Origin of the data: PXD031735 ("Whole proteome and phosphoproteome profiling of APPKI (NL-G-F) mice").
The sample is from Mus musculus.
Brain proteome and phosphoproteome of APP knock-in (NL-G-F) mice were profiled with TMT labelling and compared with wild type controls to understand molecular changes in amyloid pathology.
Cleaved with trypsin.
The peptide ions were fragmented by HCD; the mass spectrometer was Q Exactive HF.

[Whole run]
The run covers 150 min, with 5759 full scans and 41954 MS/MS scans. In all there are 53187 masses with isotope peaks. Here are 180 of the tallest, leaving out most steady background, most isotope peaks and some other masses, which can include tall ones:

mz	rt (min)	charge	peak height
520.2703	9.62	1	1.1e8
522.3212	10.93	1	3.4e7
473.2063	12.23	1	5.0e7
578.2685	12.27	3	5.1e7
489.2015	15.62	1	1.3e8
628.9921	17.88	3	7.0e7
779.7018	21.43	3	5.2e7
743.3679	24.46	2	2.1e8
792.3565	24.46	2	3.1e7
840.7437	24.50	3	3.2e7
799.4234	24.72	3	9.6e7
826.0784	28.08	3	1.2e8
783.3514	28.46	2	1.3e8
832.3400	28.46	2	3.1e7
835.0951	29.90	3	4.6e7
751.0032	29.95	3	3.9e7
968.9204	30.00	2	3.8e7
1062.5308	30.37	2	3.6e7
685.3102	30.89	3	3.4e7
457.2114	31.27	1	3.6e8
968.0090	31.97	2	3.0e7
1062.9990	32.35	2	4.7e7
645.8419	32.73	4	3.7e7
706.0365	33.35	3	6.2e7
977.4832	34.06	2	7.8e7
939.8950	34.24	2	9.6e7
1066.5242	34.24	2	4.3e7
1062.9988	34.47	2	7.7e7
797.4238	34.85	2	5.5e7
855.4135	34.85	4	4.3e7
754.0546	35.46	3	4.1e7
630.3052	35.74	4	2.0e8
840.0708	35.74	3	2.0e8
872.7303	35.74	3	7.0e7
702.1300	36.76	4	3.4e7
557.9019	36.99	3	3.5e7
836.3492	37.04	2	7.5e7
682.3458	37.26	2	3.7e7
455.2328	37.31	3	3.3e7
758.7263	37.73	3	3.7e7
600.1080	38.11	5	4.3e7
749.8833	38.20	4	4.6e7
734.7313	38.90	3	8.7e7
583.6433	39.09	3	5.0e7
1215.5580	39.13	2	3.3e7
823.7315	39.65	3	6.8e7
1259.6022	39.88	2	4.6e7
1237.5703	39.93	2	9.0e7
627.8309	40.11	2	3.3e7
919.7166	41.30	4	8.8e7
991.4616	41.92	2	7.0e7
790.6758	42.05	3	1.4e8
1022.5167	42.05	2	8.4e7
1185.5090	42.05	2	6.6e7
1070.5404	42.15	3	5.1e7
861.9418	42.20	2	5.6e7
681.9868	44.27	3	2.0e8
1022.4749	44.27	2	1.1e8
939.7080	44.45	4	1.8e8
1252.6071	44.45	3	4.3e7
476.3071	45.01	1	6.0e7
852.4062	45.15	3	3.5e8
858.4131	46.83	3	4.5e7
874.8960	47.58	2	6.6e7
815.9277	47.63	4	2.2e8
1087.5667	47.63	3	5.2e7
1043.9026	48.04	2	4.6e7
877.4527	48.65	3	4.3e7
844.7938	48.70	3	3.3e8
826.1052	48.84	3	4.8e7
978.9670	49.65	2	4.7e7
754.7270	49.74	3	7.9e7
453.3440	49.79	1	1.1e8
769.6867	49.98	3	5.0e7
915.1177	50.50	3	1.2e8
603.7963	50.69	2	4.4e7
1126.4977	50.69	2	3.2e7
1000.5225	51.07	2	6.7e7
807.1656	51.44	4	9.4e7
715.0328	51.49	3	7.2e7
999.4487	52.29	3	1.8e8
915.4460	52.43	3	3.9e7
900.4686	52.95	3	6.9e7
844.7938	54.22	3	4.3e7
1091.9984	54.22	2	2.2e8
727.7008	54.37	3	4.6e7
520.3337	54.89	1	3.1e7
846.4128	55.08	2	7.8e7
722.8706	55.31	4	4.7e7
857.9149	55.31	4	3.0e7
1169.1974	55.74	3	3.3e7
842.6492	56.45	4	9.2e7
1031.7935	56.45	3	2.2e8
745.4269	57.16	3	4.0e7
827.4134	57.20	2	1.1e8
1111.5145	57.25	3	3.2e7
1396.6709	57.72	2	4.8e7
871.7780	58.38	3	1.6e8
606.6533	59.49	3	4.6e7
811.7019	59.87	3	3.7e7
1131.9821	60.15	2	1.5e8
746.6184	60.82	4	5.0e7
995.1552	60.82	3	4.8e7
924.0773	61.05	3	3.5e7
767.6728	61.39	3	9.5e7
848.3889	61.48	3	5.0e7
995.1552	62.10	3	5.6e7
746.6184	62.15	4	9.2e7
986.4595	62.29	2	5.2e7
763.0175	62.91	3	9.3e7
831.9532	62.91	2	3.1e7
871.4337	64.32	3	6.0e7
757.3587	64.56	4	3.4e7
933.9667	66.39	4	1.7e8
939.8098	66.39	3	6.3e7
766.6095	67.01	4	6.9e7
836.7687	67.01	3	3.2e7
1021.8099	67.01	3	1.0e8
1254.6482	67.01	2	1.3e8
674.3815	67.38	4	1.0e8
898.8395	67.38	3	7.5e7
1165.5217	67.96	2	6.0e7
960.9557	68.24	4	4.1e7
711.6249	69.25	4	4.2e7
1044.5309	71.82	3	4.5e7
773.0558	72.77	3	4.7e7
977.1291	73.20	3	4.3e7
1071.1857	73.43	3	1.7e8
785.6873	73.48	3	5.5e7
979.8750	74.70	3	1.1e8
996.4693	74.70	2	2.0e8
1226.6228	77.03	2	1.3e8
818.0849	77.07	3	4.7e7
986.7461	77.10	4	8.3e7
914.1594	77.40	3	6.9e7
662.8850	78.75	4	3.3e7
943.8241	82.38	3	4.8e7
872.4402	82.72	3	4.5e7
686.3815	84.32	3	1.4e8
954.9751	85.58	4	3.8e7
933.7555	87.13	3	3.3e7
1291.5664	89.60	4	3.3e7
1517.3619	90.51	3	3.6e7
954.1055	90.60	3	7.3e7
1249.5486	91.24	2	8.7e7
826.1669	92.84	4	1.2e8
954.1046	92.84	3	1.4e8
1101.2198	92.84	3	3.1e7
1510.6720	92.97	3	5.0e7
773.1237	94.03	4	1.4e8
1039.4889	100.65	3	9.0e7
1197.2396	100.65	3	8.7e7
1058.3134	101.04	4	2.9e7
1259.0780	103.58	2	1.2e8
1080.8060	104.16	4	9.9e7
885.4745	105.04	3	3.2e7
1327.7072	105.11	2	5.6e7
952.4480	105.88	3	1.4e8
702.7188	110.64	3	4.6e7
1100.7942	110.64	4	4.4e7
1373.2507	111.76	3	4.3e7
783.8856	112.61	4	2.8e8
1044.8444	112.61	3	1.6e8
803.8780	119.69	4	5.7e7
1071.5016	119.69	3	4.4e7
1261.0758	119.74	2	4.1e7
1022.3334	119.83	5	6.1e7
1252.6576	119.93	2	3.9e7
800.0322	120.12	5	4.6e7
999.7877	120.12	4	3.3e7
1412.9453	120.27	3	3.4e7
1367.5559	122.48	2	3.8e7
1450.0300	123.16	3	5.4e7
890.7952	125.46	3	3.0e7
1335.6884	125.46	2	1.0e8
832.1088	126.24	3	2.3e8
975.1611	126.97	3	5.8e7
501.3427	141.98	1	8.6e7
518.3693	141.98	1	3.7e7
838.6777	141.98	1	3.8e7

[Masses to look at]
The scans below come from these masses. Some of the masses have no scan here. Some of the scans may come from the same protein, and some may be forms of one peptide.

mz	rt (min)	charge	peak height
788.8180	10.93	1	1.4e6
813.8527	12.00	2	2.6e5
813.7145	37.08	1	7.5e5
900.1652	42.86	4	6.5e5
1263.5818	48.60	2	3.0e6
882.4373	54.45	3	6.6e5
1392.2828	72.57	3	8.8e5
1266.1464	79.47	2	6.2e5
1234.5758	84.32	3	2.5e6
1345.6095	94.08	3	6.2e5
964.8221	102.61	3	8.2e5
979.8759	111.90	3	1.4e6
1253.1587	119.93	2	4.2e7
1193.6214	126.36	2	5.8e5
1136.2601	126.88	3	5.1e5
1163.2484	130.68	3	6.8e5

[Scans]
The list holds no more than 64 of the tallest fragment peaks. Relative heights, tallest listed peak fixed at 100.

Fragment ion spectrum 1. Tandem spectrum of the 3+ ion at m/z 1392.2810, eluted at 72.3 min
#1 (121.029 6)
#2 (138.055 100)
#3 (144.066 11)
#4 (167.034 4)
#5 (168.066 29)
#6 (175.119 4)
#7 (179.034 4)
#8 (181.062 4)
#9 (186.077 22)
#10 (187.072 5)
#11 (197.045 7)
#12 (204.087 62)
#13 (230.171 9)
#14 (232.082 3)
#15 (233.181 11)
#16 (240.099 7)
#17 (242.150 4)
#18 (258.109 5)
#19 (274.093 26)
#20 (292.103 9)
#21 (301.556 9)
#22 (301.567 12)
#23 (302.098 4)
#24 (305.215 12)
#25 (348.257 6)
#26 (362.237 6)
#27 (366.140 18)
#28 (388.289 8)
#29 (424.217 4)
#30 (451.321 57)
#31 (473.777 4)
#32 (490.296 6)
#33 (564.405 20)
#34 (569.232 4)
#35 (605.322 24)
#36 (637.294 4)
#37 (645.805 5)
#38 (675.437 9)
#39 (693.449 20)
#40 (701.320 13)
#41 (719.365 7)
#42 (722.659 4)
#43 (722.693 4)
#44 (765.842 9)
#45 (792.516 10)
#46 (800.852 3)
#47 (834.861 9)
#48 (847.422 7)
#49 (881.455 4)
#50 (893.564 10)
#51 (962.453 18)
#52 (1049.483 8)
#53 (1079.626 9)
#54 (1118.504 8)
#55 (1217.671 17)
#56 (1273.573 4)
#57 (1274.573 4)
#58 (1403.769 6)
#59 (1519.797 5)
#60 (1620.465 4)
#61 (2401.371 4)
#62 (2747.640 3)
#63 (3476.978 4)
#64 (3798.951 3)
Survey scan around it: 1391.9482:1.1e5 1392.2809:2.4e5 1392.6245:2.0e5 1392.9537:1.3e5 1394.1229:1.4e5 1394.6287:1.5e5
Fragment assignments:
| m/z | ion |
|---|---|
| 240.10 | int. EAG-H2O |
| 258.11 | int. EAG |
| 302.10 | int. GED |
| 305.22 | tag ion |
| 362.24 | b1 |
| 451.32 | y1 |
| 490.30 | b2 |
| 564.41 | y2 |
| 605.32 | b3 |
| 637.29 | b9(2+) |
| 675.44 | y3-H2O |
| 693.45 | y3 |
| 701.32 | b10(2+) |
| 719.37 | b4 |
| 765.84 | b11(2+) |
| 792.52 | y4 |
| 800.85 | b12-NH3(2+) |
| 847.42 | b5 |
| 893.56 | y5 |
| 962.45 | b6 |
| 1049.48 | b7 |
| 1079.63 | y7 |
| 1118.50 | b8-H2O |
| 1273.57 | b9 |
| 1274.57 | b9 13C |
Interpretation: (tmtpro)-GQDNQDSSHQESSLQQEAGEDS(ph)VSS(ph)GETVELK(tmtpro) isolated at M+1
Estimated confidence: very low
Not ruled out: (tmtpro)-GQDNQDSSHQESSLQQEAGEDSVS(ph)S(ph)GETVELK(tmtpro) isolated at M+1 (very low); (tmtpro)-GQDNQDSSHQESS(ph)LQQEAGEDSVSS(ph)GETVELK(tmtpro) isolated at M+1 (very low); (tmtpro)-GQDNQDSSHQES(ph)SLQQEAGEDSVSS(ph)GETVELK(tmtpro) isolated at M+1 (very low)
The peaks do not settle the modification site.

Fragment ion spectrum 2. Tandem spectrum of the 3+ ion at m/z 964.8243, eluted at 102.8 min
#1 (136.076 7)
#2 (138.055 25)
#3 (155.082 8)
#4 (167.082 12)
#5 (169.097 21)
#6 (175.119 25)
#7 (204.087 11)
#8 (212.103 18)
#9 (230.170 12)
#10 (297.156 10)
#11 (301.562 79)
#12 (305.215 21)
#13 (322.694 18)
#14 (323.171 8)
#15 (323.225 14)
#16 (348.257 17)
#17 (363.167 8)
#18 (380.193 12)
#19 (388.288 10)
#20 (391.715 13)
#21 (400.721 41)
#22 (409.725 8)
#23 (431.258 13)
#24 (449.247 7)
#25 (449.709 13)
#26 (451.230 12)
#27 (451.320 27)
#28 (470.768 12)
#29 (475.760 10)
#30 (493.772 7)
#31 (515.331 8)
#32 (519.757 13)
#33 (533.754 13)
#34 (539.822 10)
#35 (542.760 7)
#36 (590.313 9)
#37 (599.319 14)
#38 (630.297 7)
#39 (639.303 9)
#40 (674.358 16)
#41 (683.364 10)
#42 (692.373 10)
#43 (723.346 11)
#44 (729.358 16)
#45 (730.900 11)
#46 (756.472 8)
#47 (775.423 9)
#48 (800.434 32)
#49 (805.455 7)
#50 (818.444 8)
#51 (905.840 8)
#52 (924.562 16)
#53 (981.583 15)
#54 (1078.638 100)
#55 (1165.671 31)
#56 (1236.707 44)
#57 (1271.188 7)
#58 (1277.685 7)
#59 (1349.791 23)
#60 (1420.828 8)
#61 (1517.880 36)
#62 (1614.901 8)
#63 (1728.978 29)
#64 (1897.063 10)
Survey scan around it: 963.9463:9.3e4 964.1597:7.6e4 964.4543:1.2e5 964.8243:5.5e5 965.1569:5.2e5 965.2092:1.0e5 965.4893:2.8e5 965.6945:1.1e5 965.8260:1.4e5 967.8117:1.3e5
Fragment assignments:
| m/z | ion |
|---|---|
| 155.08 | int. PG |
| 169.10 | int. PA |
| 175.12 | y1 |
| 212.10 | int. PN |
| 297.16 | int. PAQ |
| 305.22 | tag ion |
| 322.69 | b4-H3PO4(2+) |
| 323.17 | int. PGPA |
| 363.17 | b4-NH3(2+) |
| 380.19 | int. PAPN |
| 431.26 | b2-H3PO4 |
| 449.71 | b6-H3PO4(2+) |
| 451.23 | int. PGPAQ |
| 515.33 | y4 |
| 533.75 | b8-H3PO4(2+) |
| 539.82 | y10(2+) |
| 639.30 | b10-H3PO4(2+) |
| 723.35 | b12-H3PO4(2+) |
| 756.47 | y6 |
| 924.56 | y8 |
| 981.58 | y9 |
| 1078.64 | y10 |
| 1165.67 | y11 |
| 1236.71 | y12 |
| 1349.79 | y13 |
| 1420.83 | y14 |
| 1517.88 | y15 |
| 1614.90 | y16-NH3 |
| 1728.98 | y17 |
| 1897.06 | y19 |
Interpretation: (tmtpro)-GS(ph)GRSS(ph)PAPNPALASPGPAQLQLVR
Estimated confidence: high
Not ruled out: (tmtpro)-GS(ph)GRS(ph)SPAPNPALASPGPAQLQLVR (very low)
The peaks do not settle the modification site.

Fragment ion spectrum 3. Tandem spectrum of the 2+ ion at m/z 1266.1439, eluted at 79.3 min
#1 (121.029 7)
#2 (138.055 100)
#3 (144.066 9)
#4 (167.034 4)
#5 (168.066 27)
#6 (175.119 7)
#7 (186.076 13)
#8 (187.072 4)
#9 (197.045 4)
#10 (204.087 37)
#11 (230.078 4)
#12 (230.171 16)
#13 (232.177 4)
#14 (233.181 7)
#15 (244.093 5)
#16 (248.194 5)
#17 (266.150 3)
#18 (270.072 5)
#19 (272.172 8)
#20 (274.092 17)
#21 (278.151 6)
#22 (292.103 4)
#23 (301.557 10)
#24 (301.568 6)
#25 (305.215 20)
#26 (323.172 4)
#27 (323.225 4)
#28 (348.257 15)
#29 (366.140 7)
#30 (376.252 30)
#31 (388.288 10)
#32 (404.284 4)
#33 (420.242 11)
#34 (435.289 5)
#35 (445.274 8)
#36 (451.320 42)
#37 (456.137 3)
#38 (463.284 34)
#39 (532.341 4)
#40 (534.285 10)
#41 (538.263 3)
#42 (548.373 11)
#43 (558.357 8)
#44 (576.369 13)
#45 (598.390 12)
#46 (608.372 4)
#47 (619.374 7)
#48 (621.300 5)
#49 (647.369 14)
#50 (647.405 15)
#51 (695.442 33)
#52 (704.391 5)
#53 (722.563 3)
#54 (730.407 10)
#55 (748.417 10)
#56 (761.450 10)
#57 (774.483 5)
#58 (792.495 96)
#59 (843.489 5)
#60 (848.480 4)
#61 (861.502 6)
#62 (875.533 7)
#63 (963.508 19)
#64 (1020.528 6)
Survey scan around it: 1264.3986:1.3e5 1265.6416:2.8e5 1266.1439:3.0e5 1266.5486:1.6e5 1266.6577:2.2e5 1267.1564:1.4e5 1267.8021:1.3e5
Fragment assignments:
| m/z | ion |
|---|---|
| 266.15 | int. PPA |
| 305.22 | tag ion |
| 323.17 | int. GPPA |
| 348.26 | a1 |
| 376.25 | b1 |
| 435.29 | a2 |
| 445.27 | b2-H2O |
| 451.32 | y1 |
| 463.28 | b2 |
| 538.26 | int. PPAGSQ |
| 548.37 | a3 |
| 558.36 | b3-H2O |
| 576.37 | b3 |
| 598.39 | y2 |
| 647.41 | b4 |
| 695.44 | y3 |
| 761.45 | b5 |
| 774.48 | y4-H2O |
| 792.50 | y4 |
| 848.48 | b6 |
| 875.53 | y5-H3PO4 |
| 963.51 | b7 |
| 1020.53 | b8 |
Interpretation: (tmtpro)-ASIANSDGPPAGSQT(ph)PPFK(tmtpro) isolated at M+1
Estimated confidence: high

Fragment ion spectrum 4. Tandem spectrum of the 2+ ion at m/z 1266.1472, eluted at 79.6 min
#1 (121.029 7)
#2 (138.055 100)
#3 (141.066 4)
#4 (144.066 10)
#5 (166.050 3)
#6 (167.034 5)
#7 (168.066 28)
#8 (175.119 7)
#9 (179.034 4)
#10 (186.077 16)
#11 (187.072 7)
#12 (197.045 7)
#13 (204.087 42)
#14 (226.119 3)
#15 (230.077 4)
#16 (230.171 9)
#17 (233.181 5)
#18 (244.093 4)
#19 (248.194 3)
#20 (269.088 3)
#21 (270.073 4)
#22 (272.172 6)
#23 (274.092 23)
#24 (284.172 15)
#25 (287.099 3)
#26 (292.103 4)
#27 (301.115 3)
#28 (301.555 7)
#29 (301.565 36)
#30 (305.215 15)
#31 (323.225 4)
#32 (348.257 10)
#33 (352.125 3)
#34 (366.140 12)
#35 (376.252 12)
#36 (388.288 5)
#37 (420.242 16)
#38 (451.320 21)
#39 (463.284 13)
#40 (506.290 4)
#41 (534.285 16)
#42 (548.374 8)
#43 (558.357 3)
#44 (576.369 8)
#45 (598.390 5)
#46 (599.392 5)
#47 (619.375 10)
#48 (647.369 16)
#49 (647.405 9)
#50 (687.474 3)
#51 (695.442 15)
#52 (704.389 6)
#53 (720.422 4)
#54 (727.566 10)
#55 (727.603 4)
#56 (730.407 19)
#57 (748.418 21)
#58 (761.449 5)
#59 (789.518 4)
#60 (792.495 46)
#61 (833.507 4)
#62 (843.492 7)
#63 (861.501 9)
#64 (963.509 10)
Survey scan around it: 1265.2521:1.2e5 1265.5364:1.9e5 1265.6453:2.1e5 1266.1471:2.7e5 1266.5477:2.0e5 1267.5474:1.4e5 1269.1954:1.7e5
Fragment assignments:
| m/z | ion |
|---|---|
| 226.12 | int. PAG |
| 305.22 | tag ion |
| 348.26 | a1 |
| 376.25 | b1 |
| 451.32 | y1 |
| 463.28 | b2 |
| 548.37 | a3 |
| 558.36 | b3-H2O |
| 576.37 | b3 |
| 598.39 | y2 |
| 599.39 | y2 13C |
| 647.41 | b4 |
| 695.44 | y3 |
| 761.45 | b5 |
| 792.50 | y4 |
| 963.51 | b7 |
Interpretation: (tmtpro)-ASIANSDGPPAGSQT(ph)PPFK(tmtpro) isolated at M+1
Estimated confidence: moderate
Not ruled out: (tmtpro)-ASIANSDGPPAGS(ph)QTPPFK(tmtpro) isolated at M+1 (very low)
The peaks do not settle the modification site.

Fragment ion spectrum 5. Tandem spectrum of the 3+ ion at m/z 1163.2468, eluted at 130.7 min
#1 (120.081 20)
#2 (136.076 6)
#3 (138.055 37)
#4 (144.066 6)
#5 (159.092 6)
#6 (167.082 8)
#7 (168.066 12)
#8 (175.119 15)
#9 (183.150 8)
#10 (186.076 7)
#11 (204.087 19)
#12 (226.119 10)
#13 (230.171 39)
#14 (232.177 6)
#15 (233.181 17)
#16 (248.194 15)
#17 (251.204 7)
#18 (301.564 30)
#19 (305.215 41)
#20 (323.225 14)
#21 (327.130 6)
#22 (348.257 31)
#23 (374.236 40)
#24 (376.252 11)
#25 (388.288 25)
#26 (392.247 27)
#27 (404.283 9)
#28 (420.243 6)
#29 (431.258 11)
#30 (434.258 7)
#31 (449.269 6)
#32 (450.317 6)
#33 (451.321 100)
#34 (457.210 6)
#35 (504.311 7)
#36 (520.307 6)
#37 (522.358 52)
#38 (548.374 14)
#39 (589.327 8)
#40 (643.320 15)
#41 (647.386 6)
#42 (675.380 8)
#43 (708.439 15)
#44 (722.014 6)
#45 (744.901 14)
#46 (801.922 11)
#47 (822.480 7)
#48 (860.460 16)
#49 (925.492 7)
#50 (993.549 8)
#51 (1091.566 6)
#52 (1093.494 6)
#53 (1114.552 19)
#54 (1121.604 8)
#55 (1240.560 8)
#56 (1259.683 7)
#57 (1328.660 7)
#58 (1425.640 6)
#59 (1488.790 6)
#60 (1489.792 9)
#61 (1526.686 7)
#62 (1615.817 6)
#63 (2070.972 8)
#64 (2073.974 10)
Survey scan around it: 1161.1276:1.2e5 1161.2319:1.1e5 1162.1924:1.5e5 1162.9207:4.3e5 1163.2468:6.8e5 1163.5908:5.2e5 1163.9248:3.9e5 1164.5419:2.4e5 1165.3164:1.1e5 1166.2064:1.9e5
Fragment assignments:
| m/z | ion |
|---|---|
| 120.08 | immonium F |
| 159.09 | immonium W |
| 305.22 | tag ion |
| 327.13 | int. PDN |
| 431.26 | b2-H3PO4 |
| 451.32 | y1 |
| 522.36 | y2 |
| 675.38 | b4-H3PO4 |
| 708.44 | y3 |
| 744.90 | b11-H3PO4(2+) |
| 801.92 | b12-H3PO4(2+) |
| 822.48 | y4 |
| 860.46 | b6-H3PO4 |
| 993.55 | y6 |
| 1121.60 | y8 |
| 1488.79 | b11-H3PO4 |
| 1489.79 | b11-H3PO4 13C |
Interpretation: (tmtpro)-S(ph)GPFGQIFRPDNFVFGQSGAGNNWAK(tmtpro) isolated at M+1
Estimated confidence: high

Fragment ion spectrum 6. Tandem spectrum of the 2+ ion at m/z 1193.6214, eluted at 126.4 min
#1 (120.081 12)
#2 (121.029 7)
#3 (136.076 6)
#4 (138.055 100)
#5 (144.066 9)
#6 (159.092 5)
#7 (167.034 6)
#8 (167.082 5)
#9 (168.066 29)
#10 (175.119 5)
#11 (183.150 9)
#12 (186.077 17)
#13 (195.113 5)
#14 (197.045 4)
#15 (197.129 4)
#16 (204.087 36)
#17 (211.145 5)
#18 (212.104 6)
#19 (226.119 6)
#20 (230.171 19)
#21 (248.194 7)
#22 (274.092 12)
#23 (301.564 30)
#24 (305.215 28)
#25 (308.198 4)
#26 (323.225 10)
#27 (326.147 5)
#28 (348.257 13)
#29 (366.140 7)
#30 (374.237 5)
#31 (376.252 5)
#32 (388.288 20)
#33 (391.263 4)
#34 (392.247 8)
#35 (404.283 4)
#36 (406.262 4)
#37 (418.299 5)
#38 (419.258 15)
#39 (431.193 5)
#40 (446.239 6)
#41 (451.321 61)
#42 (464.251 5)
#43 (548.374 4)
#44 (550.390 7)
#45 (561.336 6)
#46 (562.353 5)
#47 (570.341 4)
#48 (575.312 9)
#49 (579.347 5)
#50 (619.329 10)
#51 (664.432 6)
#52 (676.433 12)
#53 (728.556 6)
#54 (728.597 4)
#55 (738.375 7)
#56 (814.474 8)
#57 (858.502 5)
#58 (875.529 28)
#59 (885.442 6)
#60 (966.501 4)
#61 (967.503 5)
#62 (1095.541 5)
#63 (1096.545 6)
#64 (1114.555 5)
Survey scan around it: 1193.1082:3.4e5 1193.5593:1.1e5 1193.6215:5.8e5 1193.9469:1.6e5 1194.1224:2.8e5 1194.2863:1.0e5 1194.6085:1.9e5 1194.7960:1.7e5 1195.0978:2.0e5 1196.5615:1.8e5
Fragment assignments:
| m/z | ion |
|---|---|
| 120.08 | immonium F |
| 136.08 | immonium Y |
| 159.09 | immonium W |
| 305.22 | tag ion |
| 326.15 | int. PNN |
| 391.26 | a1 |
| 419.26 | b1 |
| 451.32 | y1 |
| 550.39 | y2 |
| 575.31 | b3-H3PO4 |
| 664.43 | y3 |
| 738.38 | b4-H3PO4 |
| 858.50 | y5-NH3 |
| 875.53 | y5 |
| 885.44 | b5-H3PO4 |
Interpretation: (tmtpro)-NSS(ph)YFVEWIPNNVK(tmtpro) isolated at M+1
Estimated confidence: moderate
Not ruled out: (tmtpro)-NS(ph)SYFVEWIPNNVK(tmtpro) isolated at M+1 (very low)
The peaks do not settle the modification site.

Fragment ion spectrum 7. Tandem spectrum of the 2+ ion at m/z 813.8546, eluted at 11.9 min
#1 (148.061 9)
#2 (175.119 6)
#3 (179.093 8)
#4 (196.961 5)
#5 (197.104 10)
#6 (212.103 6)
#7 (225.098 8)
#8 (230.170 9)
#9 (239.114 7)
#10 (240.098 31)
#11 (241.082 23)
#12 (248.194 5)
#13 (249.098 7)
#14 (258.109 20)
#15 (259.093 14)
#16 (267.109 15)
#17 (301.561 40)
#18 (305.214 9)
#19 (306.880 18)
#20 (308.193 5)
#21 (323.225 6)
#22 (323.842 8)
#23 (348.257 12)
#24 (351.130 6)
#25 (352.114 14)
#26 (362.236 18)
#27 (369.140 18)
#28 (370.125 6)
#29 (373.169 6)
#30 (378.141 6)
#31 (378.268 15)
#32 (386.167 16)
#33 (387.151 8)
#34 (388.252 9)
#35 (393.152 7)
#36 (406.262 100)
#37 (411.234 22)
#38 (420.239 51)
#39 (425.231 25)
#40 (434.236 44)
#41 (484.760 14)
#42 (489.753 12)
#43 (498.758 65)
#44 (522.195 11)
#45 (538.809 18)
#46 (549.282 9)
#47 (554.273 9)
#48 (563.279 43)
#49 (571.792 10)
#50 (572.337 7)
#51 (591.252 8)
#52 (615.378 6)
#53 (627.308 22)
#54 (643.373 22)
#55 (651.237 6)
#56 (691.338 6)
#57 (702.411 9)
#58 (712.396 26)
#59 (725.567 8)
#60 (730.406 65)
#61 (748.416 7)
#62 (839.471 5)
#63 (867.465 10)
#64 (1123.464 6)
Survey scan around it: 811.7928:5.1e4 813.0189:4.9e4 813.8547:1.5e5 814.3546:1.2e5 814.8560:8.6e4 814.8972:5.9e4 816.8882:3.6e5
Fragment assignments:
| m/z | ion |
|---|---|
| 148.06 | y1 |
| 197.10 | int. SH-CO |
| 225.10 | int. SH |
| 239.11 | int. HE-CO |
| 249.10 | int. HE-H2O |
| 258.11 | y2-H2O |
| 259.09 | y2-NH3 |
| 267.11 | int. HE |
| 305.21 | tag ion |
| 378.27 | a1 |
| 386.17 | y3-H2O |
| 387.15 | y3-NH3 |
| 406.26 | b1 |
| 434.24 | b6-H3PO4(2+) |
| 498.76 | b7-H3PO4(2+) |
| 563.28 | b8-H3PO4(2+) |
| 572.34 | b3-H3PO4 |
| 627.31 | b9-H3PO4(2+) |
| 643.37 | b4-H3PO4 |
| 691.34 | b10-H3PO4(2+) |
| 730.41 | b5-H3PO4 |
| 867.47 | b6-H3PO4 |
| 1123.46 | y10-H3PO4 |
Interpretation: (tmtpro)-TPS(ph)ASHEEQQE
Estimated confidence: moderate
Not ruled out: (tmtpro)-TPSAS(ph)HEEQQE (very low)
The peaks do not settle the modification site.

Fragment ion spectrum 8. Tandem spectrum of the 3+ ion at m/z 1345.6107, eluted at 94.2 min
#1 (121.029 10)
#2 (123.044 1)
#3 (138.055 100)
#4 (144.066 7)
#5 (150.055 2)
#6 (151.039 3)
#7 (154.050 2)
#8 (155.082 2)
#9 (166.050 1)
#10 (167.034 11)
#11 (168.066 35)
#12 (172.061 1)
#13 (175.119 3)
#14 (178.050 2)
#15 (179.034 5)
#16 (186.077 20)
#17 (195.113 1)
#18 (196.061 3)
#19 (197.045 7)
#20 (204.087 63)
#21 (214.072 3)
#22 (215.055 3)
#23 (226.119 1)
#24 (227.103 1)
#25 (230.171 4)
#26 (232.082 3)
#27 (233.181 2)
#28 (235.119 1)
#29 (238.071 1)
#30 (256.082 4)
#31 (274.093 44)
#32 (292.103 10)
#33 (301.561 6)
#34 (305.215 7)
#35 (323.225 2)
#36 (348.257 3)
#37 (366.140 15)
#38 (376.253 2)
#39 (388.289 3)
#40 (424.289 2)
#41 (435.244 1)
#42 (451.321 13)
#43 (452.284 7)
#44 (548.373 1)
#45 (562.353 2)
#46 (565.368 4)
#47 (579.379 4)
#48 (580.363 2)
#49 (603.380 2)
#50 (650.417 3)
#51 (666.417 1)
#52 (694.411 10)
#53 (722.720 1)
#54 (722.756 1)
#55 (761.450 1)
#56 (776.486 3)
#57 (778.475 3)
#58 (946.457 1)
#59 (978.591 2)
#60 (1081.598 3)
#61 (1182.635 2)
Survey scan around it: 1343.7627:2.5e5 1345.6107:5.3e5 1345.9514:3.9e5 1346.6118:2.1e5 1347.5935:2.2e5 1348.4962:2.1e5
Fragment assignments: no ion series assigned
Interpretation: unassigned

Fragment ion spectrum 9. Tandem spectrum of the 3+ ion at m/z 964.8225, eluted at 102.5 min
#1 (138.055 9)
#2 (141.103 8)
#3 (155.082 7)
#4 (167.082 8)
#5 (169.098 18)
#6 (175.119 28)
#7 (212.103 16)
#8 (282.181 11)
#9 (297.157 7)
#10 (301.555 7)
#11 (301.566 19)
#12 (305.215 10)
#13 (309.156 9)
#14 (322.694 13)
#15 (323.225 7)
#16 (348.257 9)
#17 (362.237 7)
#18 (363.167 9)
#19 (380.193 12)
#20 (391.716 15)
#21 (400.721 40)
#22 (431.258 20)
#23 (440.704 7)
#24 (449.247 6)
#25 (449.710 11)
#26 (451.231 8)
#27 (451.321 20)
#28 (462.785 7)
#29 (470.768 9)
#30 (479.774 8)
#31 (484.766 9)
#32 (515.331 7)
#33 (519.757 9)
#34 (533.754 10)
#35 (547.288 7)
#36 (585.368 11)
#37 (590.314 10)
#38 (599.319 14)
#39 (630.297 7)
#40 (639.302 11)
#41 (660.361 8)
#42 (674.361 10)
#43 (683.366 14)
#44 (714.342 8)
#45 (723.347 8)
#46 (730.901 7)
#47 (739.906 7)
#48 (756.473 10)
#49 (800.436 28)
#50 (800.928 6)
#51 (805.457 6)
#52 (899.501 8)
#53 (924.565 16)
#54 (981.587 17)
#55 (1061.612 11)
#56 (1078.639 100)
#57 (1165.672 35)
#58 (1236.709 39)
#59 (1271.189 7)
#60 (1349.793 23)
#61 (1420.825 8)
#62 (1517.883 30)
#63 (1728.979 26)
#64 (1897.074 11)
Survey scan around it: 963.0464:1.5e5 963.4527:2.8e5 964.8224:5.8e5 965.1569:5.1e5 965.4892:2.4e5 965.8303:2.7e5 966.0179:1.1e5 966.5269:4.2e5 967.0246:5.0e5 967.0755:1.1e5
The same precursor as scan 2 and at about the same time. The peaks in common include that scan's y10, y11, y12, y13, y14, y15, y17 and y19.
Fragment assignments:
| m/z | ion |
|---|---|
| 141.10 | int. PA-CO |
| 155.08 | int. PG |
| 169.10 | int. PA |
| 175.12 | y1 |
| 212.10 | int. PN |
| 282.18 | int. PAL |
| 297.16 | int. PAQ |
| 305.22 | tag ion |
| 309.16 | int. PNP |
| 322.69 | b4-H3PO4(2+) |
| 362.24 | b1 |
| 363.17 | b4-NH3(2+) |
| 380.19 | int. PAPN |
| 431.26 | b2-H3PO4 |
| 449.71 | b6-H3PO4(2+) |
| 451.23 | int. PGPAQ |
| 462.79 | y8(2+) |
| 515.33 | y4 |
| 533.75 | b8-H3PO4(2+) |
| 639.30 | b10-H3PO4(2+) |
| 723.35 | b12-H3PO4(2+) |
| 756.47 | y6 |
| 924.57 | y8 |
| 981.59 | y9 |
| 1061.61 | y10-NH3 |
| 1078.64 | y10 |
| 1165.67 | y11 |
| 1236.71 | y12 |
| 1349.79 | y13 |
| 1420.83 | y14 |
| 1517.88 | y15 |
| 1728.98 | y17 |
| 1897.07 | y19 |
Interpretation: (tmtpro)-GS(ph)GRSS(ph)PAPNPALASPGPAQLQLVR
Estimated confidence: high
Not ruled out: (tmtpro)-GS(ph)GRS(ph)SPAPNPALASPGPAQLQLVR (very low)
The peaks do not settle the modification site.

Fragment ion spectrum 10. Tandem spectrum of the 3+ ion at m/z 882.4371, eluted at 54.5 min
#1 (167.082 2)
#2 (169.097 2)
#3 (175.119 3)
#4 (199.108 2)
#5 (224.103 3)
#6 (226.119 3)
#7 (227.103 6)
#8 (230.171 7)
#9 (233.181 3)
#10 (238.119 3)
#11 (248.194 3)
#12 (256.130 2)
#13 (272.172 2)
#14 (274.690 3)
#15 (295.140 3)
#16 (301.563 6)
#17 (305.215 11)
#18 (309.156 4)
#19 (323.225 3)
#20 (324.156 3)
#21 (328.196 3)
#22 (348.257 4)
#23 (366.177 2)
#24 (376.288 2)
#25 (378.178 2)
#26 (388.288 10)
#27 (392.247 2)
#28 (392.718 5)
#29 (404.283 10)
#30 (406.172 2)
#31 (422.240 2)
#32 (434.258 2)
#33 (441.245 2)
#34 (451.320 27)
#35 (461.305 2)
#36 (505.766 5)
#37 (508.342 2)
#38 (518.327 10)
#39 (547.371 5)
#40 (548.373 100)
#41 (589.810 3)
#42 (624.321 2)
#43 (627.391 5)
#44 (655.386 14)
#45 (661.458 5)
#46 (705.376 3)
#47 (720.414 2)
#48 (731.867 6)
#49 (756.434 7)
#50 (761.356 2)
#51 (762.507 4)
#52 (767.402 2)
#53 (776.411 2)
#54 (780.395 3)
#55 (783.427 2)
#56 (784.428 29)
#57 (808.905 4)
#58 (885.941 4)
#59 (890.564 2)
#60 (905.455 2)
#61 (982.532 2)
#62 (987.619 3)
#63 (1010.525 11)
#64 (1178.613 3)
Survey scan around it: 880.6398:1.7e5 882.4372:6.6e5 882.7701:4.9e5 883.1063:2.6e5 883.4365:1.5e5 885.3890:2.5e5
Fragment assignments: no ion series assigned
Interpretation: unknown

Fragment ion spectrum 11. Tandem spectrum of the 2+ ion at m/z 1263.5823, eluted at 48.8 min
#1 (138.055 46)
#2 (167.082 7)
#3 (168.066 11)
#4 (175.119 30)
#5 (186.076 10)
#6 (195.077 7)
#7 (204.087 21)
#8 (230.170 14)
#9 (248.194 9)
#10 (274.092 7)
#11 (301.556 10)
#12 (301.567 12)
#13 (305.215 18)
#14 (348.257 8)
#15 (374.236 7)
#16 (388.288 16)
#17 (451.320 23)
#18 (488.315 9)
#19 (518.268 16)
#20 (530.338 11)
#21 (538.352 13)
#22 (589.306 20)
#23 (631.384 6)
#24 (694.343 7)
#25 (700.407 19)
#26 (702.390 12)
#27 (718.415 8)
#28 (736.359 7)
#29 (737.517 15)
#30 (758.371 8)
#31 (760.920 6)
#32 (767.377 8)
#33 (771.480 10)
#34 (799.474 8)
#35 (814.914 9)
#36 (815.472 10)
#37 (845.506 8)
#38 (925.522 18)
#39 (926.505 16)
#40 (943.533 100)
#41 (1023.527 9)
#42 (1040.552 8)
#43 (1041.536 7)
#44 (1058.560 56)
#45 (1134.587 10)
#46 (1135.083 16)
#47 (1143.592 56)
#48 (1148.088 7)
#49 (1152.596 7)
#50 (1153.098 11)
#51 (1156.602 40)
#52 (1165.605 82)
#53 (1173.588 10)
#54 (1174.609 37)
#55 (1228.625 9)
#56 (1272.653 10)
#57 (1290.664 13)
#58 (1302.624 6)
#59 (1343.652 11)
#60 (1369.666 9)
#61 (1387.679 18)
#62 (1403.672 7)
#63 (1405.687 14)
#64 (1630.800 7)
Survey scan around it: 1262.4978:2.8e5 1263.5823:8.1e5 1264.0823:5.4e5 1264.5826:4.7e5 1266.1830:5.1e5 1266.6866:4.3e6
Fragment assignments:
| m/z | ion |
|---|---|
| 175.12 | y1 |
| 305.22 | tag ion |
| 518.27 | y5 |
| 530.34 | b2-H3PO4 |
| 589.31 | y6 |
| 631.38 | b3-H3PO4 |
| 702.39 | y7 |
| 815.47 | y8 |
| 925.52 | y9-H2O |
| 926.51 | y9-NH3 |
| 943.53 | y9 |
| 1040.55 | y10-H2O |
| 1041.54 | y10-NH3 |
| 1058.56 | y10 |
| 1173.59 | y11 |
| 1302.62 | y12 |
| 1403.67 | y13 |
| 1630.80 | y15 |
Interpretation: (tmtpro)-S(ph)RTS(ph)VQTEDDQLIAGQSAR
Estimated confidence: moderate
Not ruled out: (tmtpro)-SRT(ph)S(ph)VQTEDDQLIAGQSAR (very low); (tmtpro)-S(ph)RTSVQT(ph)EDDQLIAGQSAR (very low); (tmtpro)-S(ph)RT(ph)SVQTEDDQLIAGQSAR (very low)
The peaks do not settle the modification site.

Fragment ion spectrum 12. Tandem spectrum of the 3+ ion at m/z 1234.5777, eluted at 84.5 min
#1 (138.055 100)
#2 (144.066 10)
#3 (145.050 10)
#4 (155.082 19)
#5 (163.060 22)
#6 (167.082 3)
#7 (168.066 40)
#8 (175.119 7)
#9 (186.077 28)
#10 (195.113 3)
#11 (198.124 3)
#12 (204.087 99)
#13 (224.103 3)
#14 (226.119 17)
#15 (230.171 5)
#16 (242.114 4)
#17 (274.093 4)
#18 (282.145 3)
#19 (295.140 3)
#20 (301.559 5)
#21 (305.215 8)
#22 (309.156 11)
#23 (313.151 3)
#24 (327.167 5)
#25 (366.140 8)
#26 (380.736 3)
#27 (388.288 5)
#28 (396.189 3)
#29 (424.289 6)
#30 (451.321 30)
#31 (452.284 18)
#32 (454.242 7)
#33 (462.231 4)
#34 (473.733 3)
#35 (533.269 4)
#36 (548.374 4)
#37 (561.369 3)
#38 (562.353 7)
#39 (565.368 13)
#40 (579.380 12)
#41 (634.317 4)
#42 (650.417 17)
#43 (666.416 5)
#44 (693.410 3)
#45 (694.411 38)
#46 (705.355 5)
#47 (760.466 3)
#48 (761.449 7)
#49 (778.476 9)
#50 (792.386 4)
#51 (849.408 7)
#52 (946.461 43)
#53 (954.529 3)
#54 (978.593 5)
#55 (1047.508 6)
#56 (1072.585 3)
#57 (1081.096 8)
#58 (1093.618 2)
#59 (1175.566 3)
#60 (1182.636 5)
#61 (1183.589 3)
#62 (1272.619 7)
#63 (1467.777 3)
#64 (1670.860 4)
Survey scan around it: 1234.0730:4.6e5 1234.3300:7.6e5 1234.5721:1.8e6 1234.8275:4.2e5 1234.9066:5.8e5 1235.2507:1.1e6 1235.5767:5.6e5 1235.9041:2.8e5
Fragment assignments:
| m/z | ion |
|---|---|
| 138.06 | HexNAc fragment oxonium |
| 144.07 | HexNAc fragment oxonium |
| 168.07 | HexNAc-2H2O oxonium |
| 186.08 | HexNAc-H2O oxonium |
| 204.09 | HexNAc oxonium |
| 305.22 | tag ion |
| 366.14 | HexHexNAc oxonium |
| 424.29 | a1 |
| 451.32 | y1 |
| 452.28 | b1 |
| 561.37 | y2-H2O |
| 562.35 | y2-NH3 |
| 565.37 | b2 |
| 579.38 | y2 |
| 650.42 | y3 |
| 666.42 | a3 |
| 694.41 | b3 |
| 760.47 | y4-H2O |
| 761.45 | y4-NH3 |
| 778.48 | y4 |
| 954.53 | b5 |
| 978.59 | y6 |
| 1081.10 | Y0(2+) |
| 1093.62 | y7 |
| 1182.64 | Y1(2+) |
| 1183.59 | b7 |
| 1467.78 | y10 |
Interpretation: (tmtpro)-FLEPYN(HexNAc2Hex7)DSIQAQK(tmtpro)
Estimated confidence: high

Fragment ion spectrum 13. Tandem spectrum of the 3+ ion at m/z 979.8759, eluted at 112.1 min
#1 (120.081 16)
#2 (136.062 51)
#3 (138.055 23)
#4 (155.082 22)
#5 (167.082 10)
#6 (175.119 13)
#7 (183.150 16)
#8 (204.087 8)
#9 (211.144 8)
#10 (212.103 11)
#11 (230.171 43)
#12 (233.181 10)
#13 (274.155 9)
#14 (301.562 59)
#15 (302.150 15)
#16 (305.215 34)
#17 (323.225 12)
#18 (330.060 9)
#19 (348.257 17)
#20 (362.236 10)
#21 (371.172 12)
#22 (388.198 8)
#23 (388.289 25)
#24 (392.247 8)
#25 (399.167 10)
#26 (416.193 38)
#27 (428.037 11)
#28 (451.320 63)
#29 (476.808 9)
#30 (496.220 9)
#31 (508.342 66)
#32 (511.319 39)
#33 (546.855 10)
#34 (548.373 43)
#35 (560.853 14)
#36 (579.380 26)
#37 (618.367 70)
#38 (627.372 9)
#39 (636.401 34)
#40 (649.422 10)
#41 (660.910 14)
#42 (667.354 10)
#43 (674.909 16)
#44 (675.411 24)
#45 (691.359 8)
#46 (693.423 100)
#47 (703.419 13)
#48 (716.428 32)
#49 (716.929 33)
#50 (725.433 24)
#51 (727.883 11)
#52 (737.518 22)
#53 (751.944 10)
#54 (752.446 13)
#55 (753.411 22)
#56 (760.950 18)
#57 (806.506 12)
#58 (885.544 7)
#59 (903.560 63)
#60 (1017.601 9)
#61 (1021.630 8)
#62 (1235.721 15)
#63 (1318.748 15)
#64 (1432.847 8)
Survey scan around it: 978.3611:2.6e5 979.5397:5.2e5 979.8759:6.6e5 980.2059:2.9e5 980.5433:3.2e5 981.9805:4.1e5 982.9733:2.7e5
Fragment assignments:
| m/z | ion |
|---|---|
| 120.08 | immonium F |
| 155.08 | int. PG |
| 183.15 | int. PL-CO |
| 211.14 | int. PL |
| 212.10 | int. NP |
| 302.15 | int. PGF |
| 305.22 | tag ion |
| 416.19 | int. PGFN |
| 451.32 | y1 |
| 476.81 | b3(2+) |
| 508.34 | y2 |
| 511.32 | b4-H3PO4(2+) |
| 560.85 | b5-H3PO4(2+) |
| 579.38 | y3 |
| 618.37 | b6-H3PO4(2+) |
| 636.40 | y4 |
| 667.35 | b6(2+) |
| 674.91 | b7-H3PO4(2+) |
| 675.41 | b7-H3PO4(2+) 13C |
| 693.42 | y5 |
| 725.43 | b8-H3PO4(2+) |
| 737.52 | b1 |
| 760.95 | b9-H3PO4(2+) |
| 806.51 | y6 |
| 903.56 | y7 |
| 1017.60 | y8 |
| 1021.63 | b4-H3PO4 |
| 1235.72 | b6-H3PO4 |
| 1318.75 | y11 |
Interpretation: (tmtpro)-K(tmtpro)SQS(ph)VDITAPGFNPLGGAGK(tmtpro) isolated at M+1
Estimated confidence: very high

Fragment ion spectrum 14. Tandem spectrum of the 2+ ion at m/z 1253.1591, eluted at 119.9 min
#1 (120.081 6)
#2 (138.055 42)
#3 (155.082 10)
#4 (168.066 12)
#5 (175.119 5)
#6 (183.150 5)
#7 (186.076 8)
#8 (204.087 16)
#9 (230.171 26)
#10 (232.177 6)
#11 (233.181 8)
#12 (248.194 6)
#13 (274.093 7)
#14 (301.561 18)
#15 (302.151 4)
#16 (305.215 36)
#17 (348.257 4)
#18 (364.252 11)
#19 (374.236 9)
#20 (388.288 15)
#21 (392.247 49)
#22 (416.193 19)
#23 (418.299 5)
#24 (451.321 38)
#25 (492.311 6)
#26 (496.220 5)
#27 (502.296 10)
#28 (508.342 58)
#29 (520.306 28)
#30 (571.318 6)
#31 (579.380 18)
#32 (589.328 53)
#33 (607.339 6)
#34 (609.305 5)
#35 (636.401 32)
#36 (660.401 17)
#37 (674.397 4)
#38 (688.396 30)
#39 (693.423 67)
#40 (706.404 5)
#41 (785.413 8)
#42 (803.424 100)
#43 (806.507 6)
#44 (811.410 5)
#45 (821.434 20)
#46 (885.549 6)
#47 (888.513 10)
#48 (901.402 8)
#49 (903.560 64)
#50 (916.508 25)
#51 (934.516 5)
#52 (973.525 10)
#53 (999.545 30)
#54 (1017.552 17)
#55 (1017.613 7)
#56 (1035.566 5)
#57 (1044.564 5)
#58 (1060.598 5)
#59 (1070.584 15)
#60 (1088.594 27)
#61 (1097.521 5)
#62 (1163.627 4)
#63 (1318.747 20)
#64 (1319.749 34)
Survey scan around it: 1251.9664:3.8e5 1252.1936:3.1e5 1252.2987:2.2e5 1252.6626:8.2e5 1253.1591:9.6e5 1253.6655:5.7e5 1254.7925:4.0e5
Fragment assignments:
| m/z | ion |
|---|---|
| 120.08 | immonium F |
| 155.08 | int. PG |
| 302.15 | int. PGF |
| 305.22 | tag ion |
| 364.25 | a1 |
| 392.25 | b1 |
| 416.19 | int. PGFN |
| 451.32 | y1 |
| 492.31 | a2 |
| 502.30 | b2-H2O |
| 508.34 | y2 |
| 520.31 | b2 |
| 579.38 | y3 |
| 589.33 | b3-H2O |
| 607.34 | b3 |
| 636.40 | y4 |
| 688.40 | b4-H2O |
| 693.42 | y5 |
| 706.40 | b4 |
| 803.42 | b5-H2O |
| 806.51 | y6 |
| 821.43 | b5 |
| 903.56 | y7 |
| 916.51 | b6-H2O |
| 934.52 | b6 |
| 1017.55 | b7-H3PO4 |
| 1088.59 | b8-H3PO4 |
| 1097.52 | b7-H2O |
| 1318.75 | y11 |
| 1319.75 | y11 13C |
Interpretation: (tmtpro)-SQSVDIT(ph)APGFNPLGGAGK(tmtpro) isolated at M+1
Estimated confidence: low
Not ruled out: (tmtpro)-SQS(ph)VDITAPGFNPLGGAGK(tmtpro) isolated at M+1 (low)
The peaks do not settle the modification site.

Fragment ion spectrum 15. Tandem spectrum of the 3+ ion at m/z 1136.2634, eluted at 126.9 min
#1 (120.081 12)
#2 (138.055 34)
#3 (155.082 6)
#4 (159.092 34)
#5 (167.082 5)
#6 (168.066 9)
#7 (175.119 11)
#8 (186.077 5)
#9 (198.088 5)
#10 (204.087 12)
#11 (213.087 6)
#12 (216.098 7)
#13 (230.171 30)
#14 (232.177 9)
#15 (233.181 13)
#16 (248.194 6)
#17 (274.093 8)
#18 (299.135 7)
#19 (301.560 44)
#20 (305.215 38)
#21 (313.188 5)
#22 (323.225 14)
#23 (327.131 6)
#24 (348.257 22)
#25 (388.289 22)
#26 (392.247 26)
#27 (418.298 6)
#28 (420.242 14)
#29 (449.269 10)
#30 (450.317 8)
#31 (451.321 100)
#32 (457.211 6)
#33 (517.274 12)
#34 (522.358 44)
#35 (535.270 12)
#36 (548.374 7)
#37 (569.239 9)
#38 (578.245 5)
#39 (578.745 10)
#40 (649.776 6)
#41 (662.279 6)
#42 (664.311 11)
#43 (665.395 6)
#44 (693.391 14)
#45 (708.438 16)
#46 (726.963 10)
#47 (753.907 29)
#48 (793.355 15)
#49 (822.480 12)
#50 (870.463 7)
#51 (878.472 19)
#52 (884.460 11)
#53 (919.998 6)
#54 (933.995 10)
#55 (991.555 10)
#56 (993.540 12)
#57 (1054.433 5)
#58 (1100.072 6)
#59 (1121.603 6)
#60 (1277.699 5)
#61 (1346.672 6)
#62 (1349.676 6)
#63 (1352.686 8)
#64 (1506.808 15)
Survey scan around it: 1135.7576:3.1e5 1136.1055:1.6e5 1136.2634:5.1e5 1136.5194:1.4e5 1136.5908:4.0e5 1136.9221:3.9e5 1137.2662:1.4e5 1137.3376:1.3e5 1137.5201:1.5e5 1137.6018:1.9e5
Fragment assignments:
| m/z | ion |
|---|---|
| 120.08 | immonium F |
| 155.08 | int. GP |
| 159.09 | immonium W |
| 198.09 | int. QS-H2O |
| 213.09 | int. PD |
| 216.10 | int. QS |
| 305.22 | tag ion |
| 327.13 | int. PDN |
| 392.25 | b1 |
| 449.27 | b2 |
| 451.32 | y1 |
| 522.36 | y2 |
| 665.40 | a4 |
| 693.39 | b4 |
| 708.44 | y3 |
| 753.91 | b11(2+) |
| 822.48 | y4 |
| 878.47 | b6 |
| 884.46 | b13(2+) |
| 934.00 | b14(2+) |
| 991.56 | b7 |
| 993.54 | y6 |
| 1100.07 | b17(2+) |
| 1121.60 | y8 |
| 1277.70 | b9-NH3 |
| 1506.81 | b11 |
Interpretation: (tmtpro)-SGPFGQIFRPDNFVFGQSGAGNNWAK(tmtpro)
Estimated confidence: very high

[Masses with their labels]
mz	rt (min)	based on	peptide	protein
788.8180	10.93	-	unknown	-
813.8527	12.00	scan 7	(tmtpro)-TPS(ph)ASHEEQQE (site uncertain)	Sgta
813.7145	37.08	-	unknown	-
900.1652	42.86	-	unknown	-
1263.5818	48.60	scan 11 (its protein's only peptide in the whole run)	(tmtpro)-S(ph)RTS(ph)VQTEDDQLIAGQSAR (site uncertain)	Ctnna1 (or a close relative) (rests on one peptide)
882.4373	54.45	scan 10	unknown	-
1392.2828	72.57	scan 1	(tmtpro)-GQDNQDSSHQESSLQQEAGEDS(ph)VSS(ph)GETVELK(tmtpro) isolated at M+1 (only a guess)	Oxr1, if the peptide is right
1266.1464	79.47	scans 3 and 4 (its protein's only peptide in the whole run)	(tmtpro)-ASIANSDGPPAGSQT(ph)PPFK(tmtpro) isolated at M+1	Phactr2 (rests on one peptide)
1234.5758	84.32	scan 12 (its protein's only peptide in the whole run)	(tmtpro)-FLEPYN(HexNAc2Hex7)DSIQAQK(tmtpro)	Atp1b2 (rests on one peptide)
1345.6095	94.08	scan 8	unknown	-
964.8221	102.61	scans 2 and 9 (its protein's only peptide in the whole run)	(tmtpro)-GS(ph)GRSS(ph)PAPNPALASPGPAQLQLVR (site uncertain)	Kank3 (rests on one peptide)
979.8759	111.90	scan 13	(tmtpro)-K(tmtpro)SQS(ph)VDITAPGFNPLGGAGK(tmtpro) isolated at M+1	Oxr1
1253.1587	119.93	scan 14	(tmtpro)-SQSVDIT(ph)APGFNPLGGAGK(tmtpro) isolated at M+1 (site uncertain)	Oxr1
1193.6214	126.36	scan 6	(tmtpro)-NSS(ph)YFVEWIPNNVK(tmtpro) isolated at M+1 (site uncertain)	Tubb5 (or a close relative)
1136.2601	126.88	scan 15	(tmtpro)-SGPFGQIFRPDNFVFGQSGAGNNWAK(tmtpro)	Tubb5 (or a close relative)
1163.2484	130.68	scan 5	(tmtpro)-S(ph)GPFGQIFRPDNFVFGQSGAGNNWAK(tmtpro) isolated at M+1	Tubb5 (or a close relative)

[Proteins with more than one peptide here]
- Scans 5, 6 and 15: 2 peptides of Tubulin beta-5 chain (Tubb5, P99024). These scans cover residues 78-103 and 337-350 of its 444 residues. Each could also come from a close relative.
- Scans 13 and 14: 2 peptides of Oxidation resistance protein 1 (Oxr1, Q4KMM3). These scans cover residues 12-31 of its 866 residues. Scan 1 may belong here too.